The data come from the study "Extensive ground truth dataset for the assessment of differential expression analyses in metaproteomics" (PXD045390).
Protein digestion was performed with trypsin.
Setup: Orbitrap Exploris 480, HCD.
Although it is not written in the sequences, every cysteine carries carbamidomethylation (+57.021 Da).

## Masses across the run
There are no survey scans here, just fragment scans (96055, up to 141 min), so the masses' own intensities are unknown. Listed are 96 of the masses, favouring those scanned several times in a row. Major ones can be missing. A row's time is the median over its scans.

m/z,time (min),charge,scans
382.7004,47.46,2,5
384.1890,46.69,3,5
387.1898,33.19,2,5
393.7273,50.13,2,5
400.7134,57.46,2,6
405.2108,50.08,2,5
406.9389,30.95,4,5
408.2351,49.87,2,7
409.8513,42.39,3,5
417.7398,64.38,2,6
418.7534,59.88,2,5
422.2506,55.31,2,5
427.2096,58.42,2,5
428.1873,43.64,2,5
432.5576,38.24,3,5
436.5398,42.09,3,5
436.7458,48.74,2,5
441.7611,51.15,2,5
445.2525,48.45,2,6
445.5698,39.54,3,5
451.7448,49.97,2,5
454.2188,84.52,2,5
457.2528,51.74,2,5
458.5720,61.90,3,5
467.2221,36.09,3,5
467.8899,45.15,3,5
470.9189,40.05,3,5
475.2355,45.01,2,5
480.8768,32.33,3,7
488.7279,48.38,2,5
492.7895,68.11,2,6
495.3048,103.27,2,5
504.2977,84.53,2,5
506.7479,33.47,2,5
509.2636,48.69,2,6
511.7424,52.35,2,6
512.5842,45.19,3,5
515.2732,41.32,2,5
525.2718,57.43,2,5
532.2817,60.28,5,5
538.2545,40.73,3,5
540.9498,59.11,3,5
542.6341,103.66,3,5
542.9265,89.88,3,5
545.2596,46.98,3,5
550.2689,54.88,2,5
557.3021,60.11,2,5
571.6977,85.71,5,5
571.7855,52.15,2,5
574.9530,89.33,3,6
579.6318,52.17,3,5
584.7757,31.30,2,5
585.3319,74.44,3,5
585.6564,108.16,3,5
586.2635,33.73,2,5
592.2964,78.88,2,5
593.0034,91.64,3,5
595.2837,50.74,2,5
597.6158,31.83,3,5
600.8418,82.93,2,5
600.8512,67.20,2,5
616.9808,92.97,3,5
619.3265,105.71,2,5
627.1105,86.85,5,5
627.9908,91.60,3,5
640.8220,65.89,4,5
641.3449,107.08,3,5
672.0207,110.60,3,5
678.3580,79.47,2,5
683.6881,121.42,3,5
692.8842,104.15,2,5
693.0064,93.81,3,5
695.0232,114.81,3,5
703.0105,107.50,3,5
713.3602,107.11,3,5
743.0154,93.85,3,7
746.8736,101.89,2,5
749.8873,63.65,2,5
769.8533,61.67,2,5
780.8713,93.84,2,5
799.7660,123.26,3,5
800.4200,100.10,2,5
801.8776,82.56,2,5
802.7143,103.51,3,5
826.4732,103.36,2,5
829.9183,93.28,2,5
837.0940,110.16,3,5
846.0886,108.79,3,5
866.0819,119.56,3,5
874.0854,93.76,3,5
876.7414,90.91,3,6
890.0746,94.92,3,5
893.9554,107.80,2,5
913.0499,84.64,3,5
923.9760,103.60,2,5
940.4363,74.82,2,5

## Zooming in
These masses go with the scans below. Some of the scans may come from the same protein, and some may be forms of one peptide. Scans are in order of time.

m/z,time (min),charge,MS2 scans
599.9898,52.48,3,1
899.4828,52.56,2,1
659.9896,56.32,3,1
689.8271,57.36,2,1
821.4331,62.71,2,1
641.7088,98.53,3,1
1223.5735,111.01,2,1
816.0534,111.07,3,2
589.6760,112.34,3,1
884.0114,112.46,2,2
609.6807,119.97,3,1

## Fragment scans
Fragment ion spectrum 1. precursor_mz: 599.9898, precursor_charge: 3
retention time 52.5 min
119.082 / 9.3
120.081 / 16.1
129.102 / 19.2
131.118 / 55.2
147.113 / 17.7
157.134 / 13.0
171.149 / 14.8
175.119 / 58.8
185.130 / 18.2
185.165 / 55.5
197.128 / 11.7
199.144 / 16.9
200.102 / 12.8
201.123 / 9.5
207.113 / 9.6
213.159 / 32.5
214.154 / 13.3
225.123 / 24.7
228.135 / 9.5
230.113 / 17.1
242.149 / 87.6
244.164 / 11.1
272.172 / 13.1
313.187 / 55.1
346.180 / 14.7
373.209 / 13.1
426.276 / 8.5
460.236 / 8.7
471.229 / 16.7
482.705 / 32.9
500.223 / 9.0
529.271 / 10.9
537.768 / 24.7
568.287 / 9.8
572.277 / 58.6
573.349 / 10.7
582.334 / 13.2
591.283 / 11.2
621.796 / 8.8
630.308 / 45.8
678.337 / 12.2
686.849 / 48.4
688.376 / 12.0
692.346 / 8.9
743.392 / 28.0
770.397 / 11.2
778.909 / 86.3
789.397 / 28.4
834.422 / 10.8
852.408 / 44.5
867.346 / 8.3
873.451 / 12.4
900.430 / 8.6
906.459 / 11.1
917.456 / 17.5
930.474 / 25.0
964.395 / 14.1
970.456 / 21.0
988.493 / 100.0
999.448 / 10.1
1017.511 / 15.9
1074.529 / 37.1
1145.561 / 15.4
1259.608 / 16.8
Rank 1: LQALLNAGSGGQDAAQKR (0.99)
From: Chemotaxis protein (RL4023, Q1MC19, Rhizobium johnstonii)
Assigned peaks:
119.082 / 9.3 "unknown"
120.081 / 16.1 "unknown"
129.102 / 19.2 "unknown"
131.118 / 55.2 "unknown"
147.113 / 17.7 "unknown"
157.134 / 13.0 "internal AL-CO"
171.149 / 14.8 "unknown"
175.119 / 58.8 "y1"
185.130 / 18.2 "internal AL"
185.165 / 55.5 "unknown"
197.128 / 11.7 "unknown"
199.144 / 16.9 "unknown"
200.102 / 12.8 "internal QA"
201.123 / 9.5 "unknown"
207.113 / 9.6 "unknown"
213.159 / 32.5 "unknown"
214.154 / 13.3 "a2"
225.123 / 24.7 "b2-NH3"
228.135 / 9.5 "internal LN"
230.113 / 17.1 "unknown"
242.149 / 87.6 "b2"
244.164 / 11.1 "unknown"
272.172 / 13.1 "unknown"
313.187 / 55.1 "b3"
346.180 / 14.7 "unknown"
373.209 / 13.1 "unknown"
426.276 / 8.5 "unknown"
460.236 / 8.7 "unknown"
471.229 / 16.7 "unknown"
482.705 / 32.9 "unknown"
500.223 / 9.0 "unknown"
529.271 / 10.9 "unknown"
537.768 / 24.7 "y11++"
568.287 / 9.8 "unknown"
572.277 / 58.6 "unknown"
573.349 / 10.7 "y5"
582.334 / 13.2 "unknown"
591.283 / 11.2 "unknown"
621.796 / 8.8 "y13-NH3++"
630.308 / 45.8 "y13++"
678.337 / 12.2 "y14-NH3++"
686.849 / 48.4 "y14++"
688.376 / 12.0 "y6"
692.346 / 8.9 "unknown"
743.392 / 28.0 "y15++"
770.397 / 11.2 "y16-NH3++"
778.909 / 86.3 "y16++"
789.397 / 28.4 "unknown"
834.422 / 10.8 "y17-NH3++"
852.408 / 44.5 "unknown"
867.346 / 8.3 "unknown"
873.451 / 12.4 "y8"
900.430 / 8.6 "unknown"
906.459 / 11.1 "unknown"
917.456 / 17.5 "unknown"
930.474 / 25.0 "y9"
964.395 / 14.1 "unknown"
970.456 / 21.0 "unknown"
988.493 / 100.0 "unknown"
999.448 / 10.1 "unknown"
1017.511 / 15.9 "y10"
1074.529 / 37.1 "y11"
1145.561 / 15.4 "y12"
1259.608 / 16.8 "y13"
Likely co-fragmented peptide: VIAQSELSPEK [z=2] - y1 147.11, b2 213.16, y3 373.21, y7 789.40, y8 917.46, y9 988.49

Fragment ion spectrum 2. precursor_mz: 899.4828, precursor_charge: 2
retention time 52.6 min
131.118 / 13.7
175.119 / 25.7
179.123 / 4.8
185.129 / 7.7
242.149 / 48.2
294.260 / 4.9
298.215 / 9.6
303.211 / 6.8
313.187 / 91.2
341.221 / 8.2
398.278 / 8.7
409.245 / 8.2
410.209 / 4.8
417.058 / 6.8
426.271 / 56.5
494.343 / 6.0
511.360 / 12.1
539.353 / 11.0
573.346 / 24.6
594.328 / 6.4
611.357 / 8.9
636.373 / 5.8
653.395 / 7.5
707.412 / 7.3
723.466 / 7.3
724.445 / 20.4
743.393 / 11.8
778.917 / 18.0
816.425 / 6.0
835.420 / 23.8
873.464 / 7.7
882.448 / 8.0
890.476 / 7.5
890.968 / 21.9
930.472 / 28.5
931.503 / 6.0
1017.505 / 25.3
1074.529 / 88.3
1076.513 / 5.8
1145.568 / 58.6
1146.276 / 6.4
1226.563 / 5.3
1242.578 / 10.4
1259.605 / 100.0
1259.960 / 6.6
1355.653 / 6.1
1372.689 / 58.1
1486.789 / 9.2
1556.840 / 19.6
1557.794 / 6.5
The same neutral mass as scan 1, at another charge and at about the same time. Shared peaks include scan 1's y8, y9, y10, y11, y12, y13, y15++ and y16++.
Rank 1: LQALLNAGSGGQDAAQKR (0.99)
From: Chemotaxis protein (RL4023, Q1MC19, Rhizobium johnstonii)
Assigned peaks:
131.118 / 13.7 "unknown"
175.119 / 25.7 "y1"
179.123 / 4.8 "unknown"
185.129 / 7.7 "internal AL"
242.149 / 48.2 "b2"
294.260 / 4.9 "unknown"
298.215 / 9.6 "unknown"
303.211 / 6.8 "y2"
313.187 / 91.2 "b3"
341.221 / 8.2 "internal LLN"
398.278 / 8.7 "a4"
409.245 / 8.2 "b4-NH3"
410.209 / 4.8 "unknown"
417.058 / 6.8 "unknown"
426.271 / 56.5 "b4"
494.343 / 6.0 "unknown"
511.360 / 12.1 "a5"
539.353 / 11.0 "b5"
573.346 / 24.6 "y5"
594.328 / 6.4 "unknown"
611.357 / 8.9 "unknown"
636.373 / 5.8 "b6-NH3"
653.395 / 7.5 "b6"
707.412 / 7.3 "b7-NH3"
723.466 / 7.3 "unknown"
724.445 / 20.4 "b7"
743.393 / 11.8 "y15++"
778.917 / 18.0 "y16++"
816.425 / 6.0 "y7"
835.420 / 23.8 "unknown"
873.464 / 7.7 "y8"
882.448 / 8.0 "unknown"
890.476 / 7.5 "prec-H2O++"
890.968 / 21.9 "prec-NH3++"
930.472 / 28.5 "y9"
931.503 / 6.0 "unknown"
1017.505 / 25.3 "y10"
1074.529 / 88.3 "y11"
1076.513 / 5.8 "unknown"
1145.568 / 58.6 "y12"
1146.276 / 6.4 "unknown"
1226.563 / 5.3 "unknown"
1242.578 / 10.4 "y13-NH3"
1259.605 / 100.0 "y13"
1259.960 / 6.6 "unknown"
1355.653 / 6.1 "y14-NH3"
1372.689 / 58.1 "y14"
1486.789 / 9.2 "unknown"
1556.840 / 19.6 "unknown"
1557.794 / 6.5 "unknown"

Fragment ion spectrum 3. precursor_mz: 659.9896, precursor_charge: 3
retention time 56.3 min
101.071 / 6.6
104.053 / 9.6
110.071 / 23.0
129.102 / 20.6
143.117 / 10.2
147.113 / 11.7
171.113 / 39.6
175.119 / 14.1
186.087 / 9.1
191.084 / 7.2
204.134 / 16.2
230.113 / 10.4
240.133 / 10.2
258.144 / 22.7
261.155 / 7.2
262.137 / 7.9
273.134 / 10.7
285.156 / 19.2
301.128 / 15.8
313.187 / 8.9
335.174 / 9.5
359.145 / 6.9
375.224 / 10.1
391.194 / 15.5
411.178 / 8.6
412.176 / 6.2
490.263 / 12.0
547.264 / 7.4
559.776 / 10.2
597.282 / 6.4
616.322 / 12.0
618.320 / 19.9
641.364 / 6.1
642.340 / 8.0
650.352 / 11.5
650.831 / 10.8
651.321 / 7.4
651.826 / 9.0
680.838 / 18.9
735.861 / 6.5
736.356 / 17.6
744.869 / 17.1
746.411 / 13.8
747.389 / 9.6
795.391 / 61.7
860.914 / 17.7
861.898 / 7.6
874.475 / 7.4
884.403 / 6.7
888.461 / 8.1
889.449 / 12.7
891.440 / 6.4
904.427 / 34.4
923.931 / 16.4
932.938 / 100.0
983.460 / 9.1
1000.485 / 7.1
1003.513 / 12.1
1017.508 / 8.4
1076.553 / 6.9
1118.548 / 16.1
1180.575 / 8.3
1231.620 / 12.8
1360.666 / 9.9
Rank 1: IGSMTQELDEQKQVSER (0.99)
From: Chemotaxis protein (RL4023, Q1MC19, Rhizobium johnstonii)
Assigned peaks:
101.071 / 6.6 "imm(Q)"
104.053 / 9.6 "imm(M)"
110.071 / 23.0 "unknown"
129.102 / 20.6 "unknown"
143.117 / 10.2 "a2"
147.113 / 11.7 "unknown"
171.113 / 39.6 "b2"
175.119 / 14.1 "y1"
186.087 / 9.1 "unknown"
191.084 / 7.2 "unknown"
204.134 / 16.2 "unknown"
230.113 / 10.4 "internal TQ"
240.133 / 10.2 "b3-H2O"
258.144 / 22.7 "b3"
261.155 / 7.2 "unknown"
262.137 / 7.9 "unknown"
273.134 / 10.7 "unknown"
285.156 / 19.2 "unknown"
301.128 / 15.8 "unknown"
313.187 / 8.9 "unknown"
335.174 / 9.5 "unknown"
359.145 / 6.9 "unknown"
375.224 / 10.1 "unknown"
391.194 / 15.5 "y3"
411.178 / 8.6 "unknown"
412.176 / 6.2 "unknown"
490.263 / 12.0 "y4"
547.264 / 7.4 "unknown"
559.776 / 10.2 "y9++"
597.282 / 6.4 "unknown"
616.322 / 12.0 "y10++"
618.320 / 19.9 "y5"
641.364 / 6.1 "unknown"
642.340 / 8.0 "unknown"
650.352 / 11.5 "unknown"
650.831 / 10.8 "unknown"
651.321 / 7.4 "unknown"
651.826 / 9.0 "unknown"
680.838 / 18.9 "unknown"
735.861 / 6.5 "unknown"
736.356 / 17.6 "y12-NH3++"
744.869 / 17.1 "y12++"
746.411 / 13.8 "y6"
747.389 / 9.6 "unknown"
795.391 / 61.7 "y13++"
860.914 / 17.7 "y14++"
861.898 / 7.6 "unknown"
874.475 / 7.4 "y7"
884.403 / 6.7 "unknown"
888.461 / 8.1 "unknown"
889.449 / 12.7 "unknown"
891.440 / 6.4 "unknown"
904.427 / 34.4 "y15++"
923.931 / 16.4 "y16-H2O++"
932.938 / 100.0 "y16++"
983.460 / 9.1 "unknown"
1000.485 / 7.1 "unknown"
1003.513 / 12.1 "y8"
1017.508 / 8.4 "unknown"
1076.553 / 6.9 "unknown"
1118.548 / 16.1 "y9"
1180.575 / 8.3 "unknown"
1231.620 / 12.8 "y10"
1360.666 / 9.9 "unknown"

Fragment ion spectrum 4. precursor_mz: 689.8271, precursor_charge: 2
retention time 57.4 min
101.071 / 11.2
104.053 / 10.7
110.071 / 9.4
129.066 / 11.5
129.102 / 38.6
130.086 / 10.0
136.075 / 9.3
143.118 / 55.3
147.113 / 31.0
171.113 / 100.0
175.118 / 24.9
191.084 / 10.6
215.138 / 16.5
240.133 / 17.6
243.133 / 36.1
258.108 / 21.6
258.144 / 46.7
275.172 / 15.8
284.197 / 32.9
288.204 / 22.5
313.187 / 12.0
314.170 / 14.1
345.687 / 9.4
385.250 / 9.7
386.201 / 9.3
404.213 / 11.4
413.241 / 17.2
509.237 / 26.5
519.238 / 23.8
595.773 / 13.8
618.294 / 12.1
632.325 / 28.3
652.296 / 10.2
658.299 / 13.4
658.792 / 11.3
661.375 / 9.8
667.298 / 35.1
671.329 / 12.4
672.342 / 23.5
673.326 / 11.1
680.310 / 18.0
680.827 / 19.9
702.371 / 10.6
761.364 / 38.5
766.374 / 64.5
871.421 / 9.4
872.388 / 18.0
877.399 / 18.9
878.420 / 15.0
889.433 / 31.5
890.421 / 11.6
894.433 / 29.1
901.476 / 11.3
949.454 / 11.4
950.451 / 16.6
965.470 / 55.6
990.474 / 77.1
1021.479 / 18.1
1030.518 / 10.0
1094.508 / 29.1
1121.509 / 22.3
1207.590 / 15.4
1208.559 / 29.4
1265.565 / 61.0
Compared with scan 3, this peptide measures about 599.31 Da lighter. The peaks in common include that scan's b2 and b3. Shifted by that mass: scan 3's y7 to 275.17 (y2 here), y8 to 404.21 (y3 here), y9 to 519.24 (y4 here), y10 to 632.33 (y5 here).
Rank 1: IGSMTQELDEQK (0.99)
From: Chemotaxis protein (RL4023, Q1MC19, Rhizobium johnstonii)
Assigned peaks:
101.071 / 11.2 "imm(Q)"
104.053 / 10.7 "imm(M)"
110.071 / 9.4 "unknown"
129.066 / 11.5 "unknown"
129.102 / 38.6 "y1-H2O"
130.086 / 10.0 "y1-NH3"
136.075 / 9.3 "unknown"
143.118 / 55.3 "a2"
147.113 / 31.0 "y1"
171.113 / 100.0 "b2"
175.118 / 24.9 "unknown"
191.084 / 10.6 "unknown"
215.138 / 16.5 "internal EL-CO"
240.133 / 17.6 "b3-H2O"
243.133 / 36.1 "internal EL"
258.108 / 21.6 "internal QE"
258.144 / 46.7 "b3"
275.172 / 15.8 "y2"
284.197 / 32.9 "unknown"
288.204 / 22.5 "unknown"
313.187 / 12.0 "unknown"
314.170 / 14.1 "unknown"
345.687 / 9.4 "unknown"
385.250 / 9.7 "unknown"
386.201 / 9.3 "y3-H2O"
404.213 / 11.4 "y3"
413.241 / 17.2 "unknown"
509.237 / 26.5 "unknown"
519.238 / 23.8 "y4"
595.773 / 13.8 "y10-H2O++"
618.294 / 12.1 "b6"
632.325 / 28.3 "y5"
652.296 / 10.2 "unknown"
658.299 / 13.4 "unknown"
658.792 / 11.3 "unknown"
661.375 / 9.8 "unknown"
667.298 / 35.1 "unknown"
671.329 / 12.4 "unknown"
672.342 / 23.5 "unknown"
673.326 / 11.1 "unknown"
680.310 / 18.0 "unknown"
680.827 / 19.9 "prec-H2O++"
702.371 / 10.6 "unknown"
761.364 / 38.5 "y6"
766.374 / 64.5 "unknown"
871.421 / 9.4 "y7-H2O"
872.388 / 18.0 "y7-NH3"
877.399 / 18.9 "unknown"
878.420 / 15.0 "unknown"
889.433 / 31.5 "y7"
890.421 / 11.6 "unknown"
894.433 / 29.1 "unknown"
901.476 / 11.3 "unknown"
949.454 / 11.4 "unknown"
950.451 / 16.6 "unknown"
965.470 / 55.6 "unknown"
990.474 / 77.1 "y8"
1021.479 / 18.1 "unknown"
1030.518 / 10.0 "unknown"
1094.508 / 29.1 "unknown"
1121.509 / 22.3 "y9"
1207.590 / 15.4 "unknown"
1208.559 / 29.4 "unknown"
1265.565 / 61.0 "y11"
Likely co-fragmented peptide: AVLEAQGSIM[Oxidation]TNK [z=2] - b3 284.20, b4 413.24, y4 509.24, y7 766.37, y8 894.43, y9 965.47, y10 1094.51, y11 1207.59

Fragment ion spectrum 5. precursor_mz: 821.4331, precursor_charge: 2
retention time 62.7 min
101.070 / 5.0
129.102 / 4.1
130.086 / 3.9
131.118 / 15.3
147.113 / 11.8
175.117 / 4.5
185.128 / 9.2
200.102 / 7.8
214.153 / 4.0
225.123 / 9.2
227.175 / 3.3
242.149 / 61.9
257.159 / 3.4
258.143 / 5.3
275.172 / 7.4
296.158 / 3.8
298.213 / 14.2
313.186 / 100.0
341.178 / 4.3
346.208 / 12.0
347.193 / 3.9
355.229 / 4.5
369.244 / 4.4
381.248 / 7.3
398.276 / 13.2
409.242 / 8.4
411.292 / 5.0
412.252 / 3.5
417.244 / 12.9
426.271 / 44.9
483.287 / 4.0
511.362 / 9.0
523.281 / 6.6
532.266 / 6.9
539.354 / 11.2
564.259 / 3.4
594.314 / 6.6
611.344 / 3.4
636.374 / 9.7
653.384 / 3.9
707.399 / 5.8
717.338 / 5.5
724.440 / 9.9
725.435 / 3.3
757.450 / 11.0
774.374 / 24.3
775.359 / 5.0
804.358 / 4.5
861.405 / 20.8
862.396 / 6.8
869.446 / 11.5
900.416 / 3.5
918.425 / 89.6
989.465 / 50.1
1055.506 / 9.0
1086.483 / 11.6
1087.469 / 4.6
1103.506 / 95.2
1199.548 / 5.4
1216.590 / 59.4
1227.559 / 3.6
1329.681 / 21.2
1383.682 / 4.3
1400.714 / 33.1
Relative to scan 1, the neutral mass is about 156.10 Da lighter. Shared peaks include scan 1's b2 and b3. Moved by the same mass: scan 1's y5 to 417.24 (y4 here), y9 to 774.37 (y8 here), y10 to 861.41 (y9 here), y11 to 918.43 (y10 here), y12 to 989.47 (y11 here).
Rank 1: LQALLNAGSGGQDAAQK (0.99)
From: Chemotaxis protein (RL4023, Q1MC19, Rhizobium johnstonii)
Assigned peaks:
101.070 / 5.0 "imm(Q)"
129.102 / 4.1 "y1-H2O"
130.086 / 3.9 "y1-NH3"
131.118 / 15.3 "unknown"
147.113 / 11.8 "y1"
175.117 / 4.5 "unknown"
185.128 / 9.2 "internal AL"
200.102 / 7.8 "internal QA"
214.153 / 4.0 "a2"
225.123 / 9.2 "b2-NH3"
227.175 / 3.3 "internal LL"
242.149 / 61.9 "b2"
257.159 / 3.4 "y2-H2O"
258.143 / 5.3 "y2-NH3"
275.172 / 7.4 "y2"
296.158 / 3.8 "b3-NH3"
298.213 / 14.2 "internal ALL"
313.186 / 100.0 "b3"
341.178 / 4.3 "unknown"
346.208 / 12.0 "y3"
347.193 / 3.9 "unknown"
355.229 / 4.5 "unknown"
369.244 / 4.4 "unknown"
381.248 / 7.3 "unknown"
398.276 / 13.2 "a4"
409.242 / 8.4 "b4-NH3"
411.292 / 5.0 "unknown"
412.252 / 3.5 "internal ALLN"
417.244 / 12.9 "y4"
426.271 / 44.9 "b4"
483.287 / 4.0 "unknown"
511.362 / 9.0 "a5"
523.281 / 6.6 "unknown"
532.266 / 6.9 "unknown"
539.354 / 11.2 "b5"
564.259 / 3.4 "unknown"
594.314 / 6.6 "unknown"
611.344 / 3.4 "unknown"
636.374 / 9.7 "b6-NH3"
653.384 / 3.9 "unknown"
707.399 / 5.8 "unknown"
717.338 / 5.5 "unknown"
724.440 / 9.9 "b7"
725.435 / 3.3 "unknown"
757.450 / 11.0 "unknown"
774.374 / 24.3 "y8"
775.359 / 5.0 "unknown"
804.358 / 4.5 "unknown"
861.405 / 20.8 "y9"
862.396 / 6.8 "unknown"
869.446 / 11.5 "unknown"
900.416 / 3.5 "y10-H2O"
918.425 / 89.6 "y10"
989.465 / 50.1 "y11"
1055.506 / 9.0 "unknown"
1086.483 / 11.6 "y12-NH3"
1087.469 / 4.6 "unknown"
1103.506 / 95.2 "y12"
1199.548 / 5.4 "unknown"
1216.590 / 59.4 "y13"
1227.559 / 3.6 "unknown"
1329.681 / 21.2 "y14"
1383.682 / 4.3 "y15-NH3"
1400.714 / 33.1 "y15"

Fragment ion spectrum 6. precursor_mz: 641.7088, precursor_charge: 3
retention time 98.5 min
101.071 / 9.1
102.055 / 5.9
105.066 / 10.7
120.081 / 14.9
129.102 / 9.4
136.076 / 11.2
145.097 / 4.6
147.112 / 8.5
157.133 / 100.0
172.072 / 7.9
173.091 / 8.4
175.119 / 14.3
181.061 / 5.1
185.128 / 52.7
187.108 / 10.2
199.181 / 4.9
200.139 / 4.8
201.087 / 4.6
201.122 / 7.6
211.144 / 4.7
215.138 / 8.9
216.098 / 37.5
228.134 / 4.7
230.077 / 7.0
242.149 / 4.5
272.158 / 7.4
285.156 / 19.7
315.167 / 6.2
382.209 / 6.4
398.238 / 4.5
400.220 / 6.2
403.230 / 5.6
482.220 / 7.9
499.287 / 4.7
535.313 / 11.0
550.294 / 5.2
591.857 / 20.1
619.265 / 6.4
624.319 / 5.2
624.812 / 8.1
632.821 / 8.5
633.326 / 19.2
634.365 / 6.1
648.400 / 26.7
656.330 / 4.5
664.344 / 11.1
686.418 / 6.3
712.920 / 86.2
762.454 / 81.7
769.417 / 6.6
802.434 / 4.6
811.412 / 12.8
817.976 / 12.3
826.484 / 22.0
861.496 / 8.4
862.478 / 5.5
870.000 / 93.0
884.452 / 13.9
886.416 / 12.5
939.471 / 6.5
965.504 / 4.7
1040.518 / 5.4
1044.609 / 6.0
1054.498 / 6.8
Rank 1: ALSQVELLNQQIAALRR (0.99)
From: Chemotaxis protein (RL4023, Q1MC19, Rhizobium johnstonii)
Assigned peaks:
101.071 / 9.1 "imm(Q)"
102.055 / 5.9 "imm(E)"
105.066 / 10.7 "unknown"
120.081 / 14.9 "unknown"
129.102 / 9.4 "unknown"
136.076 / 11.2 "unknown"
145.097 / 4.6 "unknown"
147.112 / 8.5 "unknown"
157.133 / 100.0 "a2"
172.072 / 7.9 "unknown"
173.091 / 8.4 "unknown"
175.119 / 14.3 "y1"
181.061 / 5.1 "unknown"
185.128 / 52.7 "b2"
187.108 / 10.2 "unknown"
199.181 / 4.9 "unknown"
200.139 / 4.8 "internal QV-CO"
201.087 / 4.6 "unknown"
201.122 / 7.6 "internal LS"
211.144 / 4.7 "unknown"
215.138 / 8.9 "unknown"
216.098 / 37.5 "internal SQ"
228.134 / 4.7 "internal QV"
230.077 / 7.0 "unknown"
242.149 / 4.5 "internal QI"
272.158 / 7.4 "b3"
285.156 / 19.7 "unknown"
315.167 / 6.2 "internal SQV"
382.209 / 6.4 "b4-H2O"
398.238 / 4.5 "unknown"
400.220 / 6.2 "b4"
403.230 / 5.6 "unknown"
482.220 / 7.9 "unknown"
499.287 / 4.7 "b5"
535.313 / 11.0 "y9++"
550.294 / 5.2 "unknown"
591.857 / 20.1 "y10++"
619.265 / 6.4 "unknown"
624.319 / 5.2 "unknown"
624.812 / 8.1 "unknown"
632.821 / 8.5 "unknown"
633.326 / 19.2 "unknown"
634.365 / 6.1 "unknown"
648.400 / 26.7 "y11++"
656.330 / 4.5 "unknown"
664.344 / 11.1 "unknown"
686.418 / 6.3 "unknown"
712.920 / 86.2 "y12++"
762.454 / 81.7 "y13++"
769.417 / 6.6 "unknown"
802.434 / 4.6 "unknown"
811.412 / 12.8 "unknown"
817.976 / 12.3 "y14-NH3++"
826.484 / 22.0 "y14++"
861.496 / 8.4 "unknown"
862.478 / 5.5 "unknown"
870.000 / 93.0 "y15++"
884.452 / 13.9 "unknown"
886.416 / 12.5 "unknown"
939.471 / 6.5 "unknown"
965.504 / 4.7 "unknown"
1040.518 / 5.4 "unknown"
1044.609 / 6.0 "unknown"
1054.498 / 6.8 "unknown"

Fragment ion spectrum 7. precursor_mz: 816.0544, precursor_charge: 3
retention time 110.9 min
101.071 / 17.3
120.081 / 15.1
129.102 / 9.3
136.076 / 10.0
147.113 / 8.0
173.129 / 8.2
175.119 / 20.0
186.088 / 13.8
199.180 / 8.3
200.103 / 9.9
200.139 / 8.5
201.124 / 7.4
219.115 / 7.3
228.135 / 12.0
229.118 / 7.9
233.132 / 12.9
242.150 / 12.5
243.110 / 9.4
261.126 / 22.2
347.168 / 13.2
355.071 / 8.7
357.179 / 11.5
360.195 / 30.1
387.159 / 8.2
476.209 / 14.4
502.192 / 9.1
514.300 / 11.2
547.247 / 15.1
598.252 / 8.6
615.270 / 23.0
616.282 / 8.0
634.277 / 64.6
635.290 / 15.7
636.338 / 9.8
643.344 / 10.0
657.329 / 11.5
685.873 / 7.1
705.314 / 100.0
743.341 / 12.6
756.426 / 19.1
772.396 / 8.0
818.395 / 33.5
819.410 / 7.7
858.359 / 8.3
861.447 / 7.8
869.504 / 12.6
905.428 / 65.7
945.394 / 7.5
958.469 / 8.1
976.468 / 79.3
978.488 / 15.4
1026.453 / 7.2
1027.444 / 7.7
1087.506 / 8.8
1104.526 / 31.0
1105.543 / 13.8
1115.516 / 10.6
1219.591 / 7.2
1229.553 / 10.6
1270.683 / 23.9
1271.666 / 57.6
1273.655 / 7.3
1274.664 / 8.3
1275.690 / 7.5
Rank 1: GSNQDLQDSVANLQASLASAEGDR (0.99)
From: Chemotaxis protein (RL4023, Q1MC19, Rhizobium johnstonii)
Assigned peaks:
101.071 / 17.3 "imm(Q)"
120.081 / 15.1 "unknown"
129.102 / 9.3 "unknown"
136.076 / 10.0 "unknown"
147.113 / 8.0 "unknown"
173.129 / 8.2 "internal SL-CO"
175.119 / 20.0 "y1"
186.088 / 13.8 "internal AN"
199.180 / 8.3 "unknown"
200.103 / 9.9 "internal QA"
200.139 / 8.5 "internal NL-CO"
201.124 / 7.4 "internal SL"
219.115 / 7.3 "unknown"
228.135 / 12.0 "internal NL"
229.118 / 7.9 "internal DL"
233.132 / 12.9 "unknown"
242.150 / 12.5 "internal LQ"
243.110 / 9.4 "internal NQ"
261.126 / 22.2 "unknown"
347.168 / 13.2 "y3"
355.071 / 8.7 "unknown"
357.179 / 11.5 "internal QDL"
360.195 / 30.1 "unknown"
387.159 / 8.2 "b4"
476.209 / 14.4 "y4"
502.192 / 9.1 "b5"
514.300 / 11.2 "unknown"
547.247 / 15.1 "y5"
598.252 / 8.6 "b6-NH3"
615.270 / 23.0 "b6"
616.282 / 8.0 "unknown"
634.277 / 64.6 "y6"
635.290 / 15.7 "unknown"
636.338 / 9.8 "unknown"
643.344 / 10.0 "unknown"
657.329 / 11.5 "y13-H2O++"
685.873 / 7.1 "unknown"
705.314 / 100.0 "y7"
743.341 / 12.6 "b7"
756.426 / 19.1 "unknown"
772.396 / 8.0 "unknown"
818.395 / 33.5 "y8"
819.410 / 7.7 "unknown"
858.359 / 8.3 "b8"
861.447 / 7.8 "unknown"
869.504 / 12.6 "unknown"
905.428 / 65.7 "y9"
945.394 / 7.5 "b9"
958.469 / 8.1 "y10-H2O"
976.468 / 79.3 "y10"
978.488 / 15.4 "unknown"
1026.453 / 7.2 "b10-H2O"
1027.444 / 7.7 "b10-NH3"
1087.506 / 8.8 "y11-NH3"
1104.526 / 31.0 "y11"
1105.543 / 13.8 "unknown"
1115.516 / 10.6 "b11"
1219.591 / 7.2 "unknown"
1229.553 / 10.6 "b12"
1270.683 / 23.9 "unknown"
1271.666 / 57.6 "unknown"
1273.655 / 7.3 "unknown"
1274.664 / 8.3 "unknown"
1275.690 / 7.5 "unknown"

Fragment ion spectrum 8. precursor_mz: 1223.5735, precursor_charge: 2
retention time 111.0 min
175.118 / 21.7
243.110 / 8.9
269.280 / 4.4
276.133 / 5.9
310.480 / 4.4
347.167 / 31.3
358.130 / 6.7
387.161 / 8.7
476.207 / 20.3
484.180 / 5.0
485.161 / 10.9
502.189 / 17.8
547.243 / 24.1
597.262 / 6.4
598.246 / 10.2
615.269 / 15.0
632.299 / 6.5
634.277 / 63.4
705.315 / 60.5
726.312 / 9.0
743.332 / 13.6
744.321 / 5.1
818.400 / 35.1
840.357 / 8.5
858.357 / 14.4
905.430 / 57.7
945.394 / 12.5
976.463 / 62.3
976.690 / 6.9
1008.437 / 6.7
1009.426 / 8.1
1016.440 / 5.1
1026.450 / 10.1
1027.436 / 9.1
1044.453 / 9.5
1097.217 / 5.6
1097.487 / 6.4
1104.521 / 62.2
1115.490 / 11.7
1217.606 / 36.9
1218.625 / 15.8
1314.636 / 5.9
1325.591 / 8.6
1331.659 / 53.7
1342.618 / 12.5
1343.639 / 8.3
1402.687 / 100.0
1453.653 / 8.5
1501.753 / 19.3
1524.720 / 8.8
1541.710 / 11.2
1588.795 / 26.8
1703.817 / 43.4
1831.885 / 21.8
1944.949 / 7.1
Same neutral mass as scan 7, in a different charge state and at about the same time. Shared peaks include that scan's y4, y5, y6, y7, y8, y9, y10 and y11.
Rank 1: GSNQDLQDSVANLQASLASAEGDR (0.99)
From: Chemotaxis protein (RL4023, Q1MC19, Rhizobium johnstonii)
Assigned peaks:
175.118 / 21.7 "y1"
243.110 / 8.9 "internal NQ"
269.280 / 4.4 "unknown"
276.133 / 5.9 "unknown"
310.480 / 4.4 "unknown"
347.167 / 31.3 "y3"
358.130 / 6.7 "unknown"
387.161 / 8.7 "b4"
476.207 / 20.3 "y4"
484.180 / 5.0 "b5-H2O"
485.161 / 10.9 "b5-NH3"
502.189 / 17.8 "b5"
547.243 / 24.1 "y5"
597.262 / 6.4 "b6-H2O"
598.246 / 10.2 "b6-NH3"
615.269 / 15.0 "b6"
632.299 / 6.5 "unknown"
634.277 / 63.4 "y6"
705.315 / 60.5 "y7"
726.312 / 9.0 "b7-NH3"
743.332 / 13.6 "b7"
744.321 / 5.1 "unknown"
818.400 / 35.1 "y8"
840.357 / 8.5 "b8-H2O"
858.357 / 14.4 "b8"
905.430 / 57.7 "y9"
945.394 / 12.5 "b9"
976.463 / 62.3 "y10"
976.690 / 6.9 "unknown"
1008.437 / 6.7 "unknown"
1009.426 / 8.1 "unknown"
1016.440 / 5.1 "unknown"
1026.450 / 10.1 "b10-H2O"
1027.436 / 9.1 "b10-NH3"
1044.453 / 9.5 "b10"
1097.217 / 5.6 "unknown"
1097.487 / 6.4 "b11-H2O"
1104.521 / 62.2 "y11"
1115.490 / 11.7 "b11"
1217.606 / 36.9 "y12"
1218.625 / 15.8 "unknown"
1314.636 / 5.9 "y13-NH3"
1325.591 / 8.6 "b13-NH3"
1331.659 / 53.7 "y13"
1342.618 / 12.5 "b13"
1343.639 / 8.3 "unknown"
1402.687 / 100.0 "y14"
1453.653 / 8.5 "b14-NH3"
1501.753 / 19.3 "y15"
1524.720 / 8.8 "unknown"
1541.710 / 11.2 "b15"
1588.795 / 26.8 "y16"
1703.817 / 43.4 "y17"
1831.885 / 21.8 "y18"
1944.949 / 7.1 "y19"

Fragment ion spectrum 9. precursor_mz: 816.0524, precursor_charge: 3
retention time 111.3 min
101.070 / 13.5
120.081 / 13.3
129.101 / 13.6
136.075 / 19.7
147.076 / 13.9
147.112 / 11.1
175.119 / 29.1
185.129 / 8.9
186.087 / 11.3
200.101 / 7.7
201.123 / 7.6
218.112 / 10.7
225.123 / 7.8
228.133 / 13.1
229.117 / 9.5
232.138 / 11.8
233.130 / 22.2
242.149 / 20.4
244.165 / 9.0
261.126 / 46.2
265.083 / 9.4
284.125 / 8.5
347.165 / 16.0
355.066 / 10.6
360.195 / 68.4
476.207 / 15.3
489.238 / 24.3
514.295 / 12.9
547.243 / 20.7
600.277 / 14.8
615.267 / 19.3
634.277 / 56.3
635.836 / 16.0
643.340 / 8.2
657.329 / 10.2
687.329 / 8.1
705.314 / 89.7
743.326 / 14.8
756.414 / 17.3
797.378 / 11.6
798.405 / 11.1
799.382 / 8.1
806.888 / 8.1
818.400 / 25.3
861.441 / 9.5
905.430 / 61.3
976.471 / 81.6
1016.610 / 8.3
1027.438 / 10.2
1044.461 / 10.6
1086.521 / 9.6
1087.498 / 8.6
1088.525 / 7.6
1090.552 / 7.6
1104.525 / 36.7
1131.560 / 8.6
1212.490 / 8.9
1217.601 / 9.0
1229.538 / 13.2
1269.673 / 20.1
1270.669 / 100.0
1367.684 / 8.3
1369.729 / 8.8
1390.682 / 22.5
Same neutral mass as scan 8, at another charge and at about the same time. The peaks in common include scan 8's y5, y6, y7, y8, y9, y10, y11 and y12.
Rank 1: GSNQDLQDSVANLQASLASAEGDR (0.99)
From: Chemotaxis protein (RL4023, Q1MC19, Rhizobium johnstonii)
Assigned peaks:
101.070 / 13.5 "imm(Q)"
120.081 / 13.3 "unknown"
129.101 / 13.6 "unknown"
136.075 / 19.7 "unknown"
147.076 / 13.9 "unknown"
147.112 / 11.1 "unknown"
175.119 / 29.1 "y1"
185.129 / 8.9 "internal LA"
186.087 / 11.3 "internal AN"
200.101 / 7.7 "internal QA"
201.123 / 7.6 "internal SL"
218.112 / 10.7 "unknown"
225.123 / 7.8 "unknown"
228.133 / 13.1 "internal NL"
229.117 / 9.5 "internal DL"
232.138 / 11.8 "unknown"
233.130 / 22.2 "unknown"
242.149 / 20.4 "internal LQ"
244.165 / 9.0 "unknown"
261.126 / 46.2 "unknown"
265.083 / 9.4 "unknown"
284.125 / 8.5 "unknown"
347.165 / 16.0 "y3"
355.066 / 10.6 "unknown"
360.195 / 68.4 "unknown"
476.207 / 15.3 "y4"
489.238 / 24.3 "unknown"
514.295 / 12.9 "unknown"
547.243 / 20.7 "y5"
600.277 / 14.8 "unknown"
615.267 / 19.3 "b6"
634.277 / 56.3 "y6"
635.836 / 16.0 "unknown"
643.340 / 8.2 "unknown"
657.329 / 10.2 "y13-H2O++"
687.329 / 8.1 "unknown"
705.314 / 89.7 "y7"
743.326 / 14.8 "b7"
756.414 / 17.3 "unknown"
797.378 / 11.6 "unknown"
798.405 / 11.1 "unknown"
799.382 / 8.1 "unknown"
806.888 / 8.1 "unknown"
818.400 / 25.3 "y8"
861.441 / 9.5 "unknown"
905.430 / 61.3 "y9"
976.471 / 81.6 "y10"
1016.610 / 8.3 "unknown"
1027.438 / 10.2 "b10-NH3"
1044.461 / 10.6 "b10"
1086.521 / 9.6 "y11-H2O"
1087.498 / 8.6 "y11-NH3"
1088.525 / 7.6 "unknown"
1090.552 / 7.6 "unknown"
1104.525 / 36.7 "y11"
1131.560 / 8.6 "unknown"
1212.490 / 8.9 "b12-NH3"
1217.601 / 9.0 "y12"
1229.538 / 13.2 "b12"
1269.673 / 20.1 "unknown"
1270.669 / 100.0 "unknown"
1367.684 / 8.3 "unknown"
1369.729 / 8.8 "unknown"
1390.682 / 22.5 "unknown"

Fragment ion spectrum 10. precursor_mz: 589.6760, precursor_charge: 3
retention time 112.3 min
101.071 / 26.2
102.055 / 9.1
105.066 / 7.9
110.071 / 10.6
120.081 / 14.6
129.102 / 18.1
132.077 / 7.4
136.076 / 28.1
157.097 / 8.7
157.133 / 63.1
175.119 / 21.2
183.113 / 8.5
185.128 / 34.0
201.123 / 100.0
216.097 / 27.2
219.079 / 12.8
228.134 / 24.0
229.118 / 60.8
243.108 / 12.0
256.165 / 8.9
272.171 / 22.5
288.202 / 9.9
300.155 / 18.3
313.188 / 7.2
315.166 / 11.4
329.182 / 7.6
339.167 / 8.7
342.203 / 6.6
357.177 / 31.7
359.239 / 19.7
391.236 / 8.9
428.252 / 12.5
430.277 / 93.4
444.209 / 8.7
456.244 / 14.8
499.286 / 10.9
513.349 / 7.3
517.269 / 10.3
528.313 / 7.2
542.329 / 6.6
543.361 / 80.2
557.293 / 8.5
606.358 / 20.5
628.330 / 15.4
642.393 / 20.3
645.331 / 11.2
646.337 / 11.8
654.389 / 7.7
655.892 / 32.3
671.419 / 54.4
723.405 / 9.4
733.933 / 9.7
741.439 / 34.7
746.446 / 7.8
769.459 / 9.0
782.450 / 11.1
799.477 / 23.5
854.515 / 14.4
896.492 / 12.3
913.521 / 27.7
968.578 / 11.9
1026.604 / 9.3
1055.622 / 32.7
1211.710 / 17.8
Compared with scan 6, the neutral mass is about 156.10 Da lighter. Shared peaks include scan 6's b2, b5 and y1.
Rank 1: ALSQVELLNQQIAALR (0.99)
From: Chemotaxis protein (RL4023, Q1MC19, Rhizobium johnstonii)
Assigned peaks:
101.071 / 26.2 "imm(Q)"
102.055 / 9.1 "imm(E)"
105.066 / 7.9 "unknown"
110.071 / 10.6 "unknown"
120.081 / 14.6 "unknown"
129.102 / 18.1 "unknown"
132.077 / 7.4 "unknown"
136.076 / 28.1 "unknown"
157.097 / 8.7 "unknown"
157.133 / 63.1 "a2"
175.119 / 21.2 "y1"
183.113 / 8.5 "unknown"
185.128 / 34.0 "b2"
201.123 / 100.0 "unknown"
216.097 / 27.2 "unknown"
219.079 / 12.8 "unknown"
228.134 / 24.0 "unknown"
229.118 / 60.8 "unknown"
243.108 / 12.0 "unknown"
256.165 / 8.9 "internal IAA"
272.171 / 22.5 "unknown"
288.202 / 9.9 "y2"
300.155 / 18.3 "unknown"
313.188 / 7.2 "internal QIA"
315.166 / 11.4 "internal SQV"
329.182 / 7.6 "internal LSQ"
339.167 / 8.7 "unknown"
342.203 / 6.6 "internal VEL"
357.177 / 31.7 "unknown"
359.239 / 19.7 "y3"
391.236 / 8.9 "unknown"
428.252 / 12.5 "internal LSQV"
430.277 / 93.4 "y4"
444.209 / 8.7 "internal SQVE"
456.244 / 14.8 "unknown"
499.286 / 10.9 "b5"
513.349 / 7.3 "unknown"
517.269 / 10.3 "unknown"
528.313 / 7.2 "unknown"
542.329 / 6.6 "unknown"
543.361 / 80.2 "y5"
557.293 / 8.5 "unknown"
606.358 / 20.5 "unknown"
628.330 / 15.4 "b6"
642.393 / 20.3 "unknown"
645.331 / 11.2 "unknown"
646.337 / 11.8 "unknown"
654.389 / 7.7 "y6-NH3"
655.892 / 32.3 "unknown"
671.419 / 54.4 "y6"
723.405 / 9.4 "b7-H2O"
733.933 / 9.7 "unknown"
741.439 / 34.7 "unknown"
746.446 / 7.8 "unknown"
769.459 / 9.0 "unknown"
782.450 / 11.1 "y7-NH3"
799.477 / 23.5 "y7"
854.515 / 14.4 "unknown"
896.492 / 12.3 "y8-NH3"
913.521 / 27.7 "y8"
968.578 / 11.9 "unknown"
1026.604 / 9.3 "y9"
1055.622 / 32.7 "unknown"
1211.710 / 17.8 "unknown"
Likely co-fragmented peptide: DLAGVVGVSNLVELKPR [z=3] - b2 229.12, y2 272.17, b3 300.16, b4 357.18, b5 456.24, y4 513.35, y5 642.39, y9 1055.62, y11 1211.71

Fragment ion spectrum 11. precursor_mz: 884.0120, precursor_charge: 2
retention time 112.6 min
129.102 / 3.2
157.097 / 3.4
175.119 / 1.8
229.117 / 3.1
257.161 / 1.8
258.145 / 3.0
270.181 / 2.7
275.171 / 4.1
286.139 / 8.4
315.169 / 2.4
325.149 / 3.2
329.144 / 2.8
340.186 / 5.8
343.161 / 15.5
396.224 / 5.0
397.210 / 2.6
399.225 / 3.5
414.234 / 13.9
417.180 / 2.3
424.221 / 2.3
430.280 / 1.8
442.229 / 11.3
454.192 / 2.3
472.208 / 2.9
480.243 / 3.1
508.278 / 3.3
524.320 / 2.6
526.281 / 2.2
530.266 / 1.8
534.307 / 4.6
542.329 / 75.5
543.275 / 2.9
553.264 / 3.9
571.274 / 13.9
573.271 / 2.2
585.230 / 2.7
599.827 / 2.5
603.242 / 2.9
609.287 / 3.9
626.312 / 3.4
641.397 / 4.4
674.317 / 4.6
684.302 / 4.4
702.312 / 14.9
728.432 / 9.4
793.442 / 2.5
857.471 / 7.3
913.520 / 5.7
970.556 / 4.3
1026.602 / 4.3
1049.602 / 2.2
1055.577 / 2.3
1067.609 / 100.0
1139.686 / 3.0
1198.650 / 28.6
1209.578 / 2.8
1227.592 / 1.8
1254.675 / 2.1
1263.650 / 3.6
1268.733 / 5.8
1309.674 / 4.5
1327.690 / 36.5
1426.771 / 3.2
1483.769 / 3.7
The same neutral mass as scan 10, at another charge and at about the same time. Recurring here: scan 10's y1, y4, y8 and y9.
Rank 1: ALSQVELLNQQIAALR (0.90)
From: Chemotaxis protein (RL4023, Q1MC19, Rhizobium johnstonii)
Assigned peaks:
129.102 / 3.2 "unknown"
157.097 / 3.4 "unknown"
175.119 / 1.8 "y1"
229.117 / 3.1 "unknown"
257.161 / 1.8 "unknown"
258.145 / 3.0 "unknown"
270.181 / 2.7 "unknown"
275.171 / 4.1 "unknown"
286.139 / 8.4 "unknown"
315.169 / 2.4 "unknown"
325.149 / 3.2 "unknown"
329.144 / 2.8 "unknown"
340.186 / 5.8 "unknown"
343.161 / 15.5 "unknown"
396.224 / 5.0 "unknown"
397.210 / 2.6 "unknown"
399.225 / 3.5 "unknown"
414.234 / 13.9 "unknown"
417.180 / 2.3 "unknown"
424.221 / 2.3 "unknown"
430.280 / 1.8 "y4"
442.229 / 11.3 "unknown"
454.192 / 2.3 "unknown"
472.208 / 2.9 "unknown"
480.243 / 3.1 "unknown"
508.278 / 3.3 "unknown"
524.320 / 2.6 "unknown"
526.281 / 2.2 "unknown"
530.266 / 1.8 "unknown"
534.307 / 4.6 "unknown"
542.329 / 75.5 "unknown"
543.275 / 2.9 "unknown"
553.264 / 3.9 "unknown"
571.274 / 13.9 "unknown"
573.271 / 2.2 "unknown"
585.230 / 2.7 "unknown"
599.827 / 2.5 "unknown"
603.242 / 2.9 "unknown"
609.287 / 3.9 "unknown"
626.312 / 3.4 "unknown"
641.397 / 4.4 "unknown"
674.317 / 4.6 "unknown"
684.302 / 4.4 "unknown"
702.312 / 14.9 "unknown"
728.432 / 9.4 "unknown"
793.442 / 2.5 "unknown"
857.471 / 7.3 "unknown"
913.520 / 5.7 "y8"
970.556 / 4.3 "unknown"
1026.602 / 4.3 "y9"
1049.602 / 2.2 "unknown"
1055.577 / 2.3 "unknown"
1067.609 / 100.0 "unknown"
1139.686 / 3.0 "y10"
1198.650 / 28.6 "unknown"
1209.578 / 2.8 "unknown"
1227.592 / 1.8 "unknown"
1254.675 / 2.1 "unknown"
1263.650 / 3.6 "unknown"
1268.733 / 5.8 "y11"
1309.674 / 4.5 "unknown"
1327.690 / 36.5 "unknown"
1426.771 / 3.2 "unknown"
1483.769 / 3.7 "unknown"
Likely co-fragmented peptide: GDLGVEMPLESVPGIQK [z=2] - y2 275.17, b3 286.14, b4 343.16, b5 442.23, y5 542.33, b6 571.27, y6 641.40, b7 702.31, y7 728.43, y8 857.47, y9 970.56, y10 1067.61, y11 1198.65, b12 1227.59, y12 1327.69

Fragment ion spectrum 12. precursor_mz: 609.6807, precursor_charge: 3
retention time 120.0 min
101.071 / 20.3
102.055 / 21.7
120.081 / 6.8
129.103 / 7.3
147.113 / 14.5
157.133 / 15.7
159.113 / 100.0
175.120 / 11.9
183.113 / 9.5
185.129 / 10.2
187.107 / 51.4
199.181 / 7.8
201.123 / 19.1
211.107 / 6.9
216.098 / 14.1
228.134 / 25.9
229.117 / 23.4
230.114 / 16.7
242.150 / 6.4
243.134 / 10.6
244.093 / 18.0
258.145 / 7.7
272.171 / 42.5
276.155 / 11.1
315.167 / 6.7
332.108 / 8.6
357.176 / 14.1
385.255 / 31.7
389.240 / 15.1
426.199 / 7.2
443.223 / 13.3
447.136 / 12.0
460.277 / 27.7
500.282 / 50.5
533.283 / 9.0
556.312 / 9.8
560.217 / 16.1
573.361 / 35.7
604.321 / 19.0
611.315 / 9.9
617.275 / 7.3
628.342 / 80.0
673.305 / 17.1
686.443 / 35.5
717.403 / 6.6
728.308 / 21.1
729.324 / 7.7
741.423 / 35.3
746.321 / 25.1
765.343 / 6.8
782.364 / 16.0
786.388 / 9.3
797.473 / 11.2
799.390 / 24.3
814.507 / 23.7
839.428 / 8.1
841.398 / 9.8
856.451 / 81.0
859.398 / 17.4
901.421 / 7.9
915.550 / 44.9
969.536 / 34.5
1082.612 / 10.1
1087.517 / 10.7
Rank 1: LNSQINELTQLLALEK (0.99)
From: Chemotaxis protein (RL4023, Q1MC19, Rhizobium johnstonii)
Assigned peaks:
101.071 / 20.3 "imm(Q)"
102.055 / 21.7 "imm(E)"
120.081 / 6.8 "unknown"
129.103 / 7.3 "y1-H2O"
147.113 / 14.5 "y1"
157.133 / 15.7 "unknown"
159.113 / 100.0 "unknown"
175.120 / 11.9 "unknown"
183.113 / 9.5 "unknown"
185.129 / 10.2 "unknown"
187.107 / 51.4 "unknown"
199.181 / 7.8 "unknown"
201.123 / 19.1 "unknown"
211.107 / 6.9 "b2-NH3"
216.098 / 14.1 "unknown"
228.134 / 25.9 "b2"
229.117 / 23.4 "unknown"
230.114 / 16.7 "unknown"
242.150 / 6.4 "unknown"
243.134 / 10.6 "unknown"
244.093 / 18.0 "unknown"
258.145 / 7.7 "y2-H2O"
272.171 / 42.5 "unknown"
276.155 / 11.1 "y2"
315.167 / 6.7 "b3"
332.108 / 8.6 "unknown"
357.176 / 14.1 "internal INE"
385.255 / 31.7 "unknown"
389.240 / 15.1 "y3"
426.199 / 7.2 "b4-NH3"
443.223 / 13.3 "b4"
447.136 / 12.0 "unknown"
460.277 / 27.7 "y4"
500.282 / 50.5 "unknown"
533.283 / 9.0 "unknown"
556.312 / 9.8 "b5"
560.217 / 16.1 "unknown"
573.361 / 35.7 "y5"
604.321 / 19.0 "unknown"
611.315 / 9.9 "unknown"
617.275 / 7.3 "unknown"
628.342 / 80.0 "unknown"
673.305 / 17.1 "unknown"
686.443 / 35.5 "y6"
717.403 / 6.6 "unknown"
728.308 / 21.1 "unknown"
729.324 / 7.7 "unknown"
741.423 / 35.3 "unknown"
746.321 / 25.1 "unknown"
765.343 / 6.8 "unknown"
782.364 / 16.0 "b7-NH3"
786.388 / 9.3 "unknown"
797.473 / 11.2 "y7-NH3"
799.390 / 24.3 "b7"
814.507 / 23.7 "y7"
839.428 / 8.1 "unknown"
841.398 / 9.8 "unknown"
856.451 / 81.0 "unknown"
859.398 / 17.4 "unknown"
901.421 / 7.9 "unknown"
915.550 / 44.9 "y8"
969.536 / 34.5 "unknown"
1082.612 / 10.1 "unknown"
1087.517 / 10.7 "unknown"

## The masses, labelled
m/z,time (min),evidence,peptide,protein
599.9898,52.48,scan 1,LQALLNAGSGGQDAAQKR,Chemotaxis protein (Q1MC19)
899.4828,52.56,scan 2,LQALLNAGSGGQDAAQKR,Chemotaxis protein (Q1MC19)
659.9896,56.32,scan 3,IGSMTQELDEQKQVSER,Chemotaxis protein (Q1MC19)
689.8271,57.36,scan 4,IGSMTQELDEQK,Chemotaxis protein (Q1MC19)
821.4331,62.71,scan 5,LQALLNAGSGGQDAAQK,Chemotaxis protein (Q1MC19)
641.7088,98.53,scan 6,ALSQVELLNQQIAALRR,Chemotaxis protein (Q1MC19)
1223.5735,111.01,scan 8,GSNQDLQDSVANLQASLASAEGDR,Chemotaxis protein (Q1MC19)
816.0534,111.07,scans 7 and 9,GSNQDLQDSVANLQASLASAEGDR,Chemotaxis protein (Q1MC19)
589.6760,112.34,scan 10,ALSQVELLNQQIAALR,Chemotaxis protein (Q1MC19)
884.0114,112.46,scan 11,ALSQVELLNQQIAALR,Chemotaxis protein (Q1MC19)
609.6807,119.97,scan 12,LNSQINELTQLLALEK,Chemotaxis protein (Q1MC19)

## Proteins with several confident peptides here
- Scans 1, 2, 3, 4, 5, 6, 7, 8, 9, 10, 11 and 12: 8 peptides of Chemotaxis protein (RL4023, Q1MC19, Rhizobium johnstonii). These scans cover residues 58-97 and 100-151 of its 343 residues.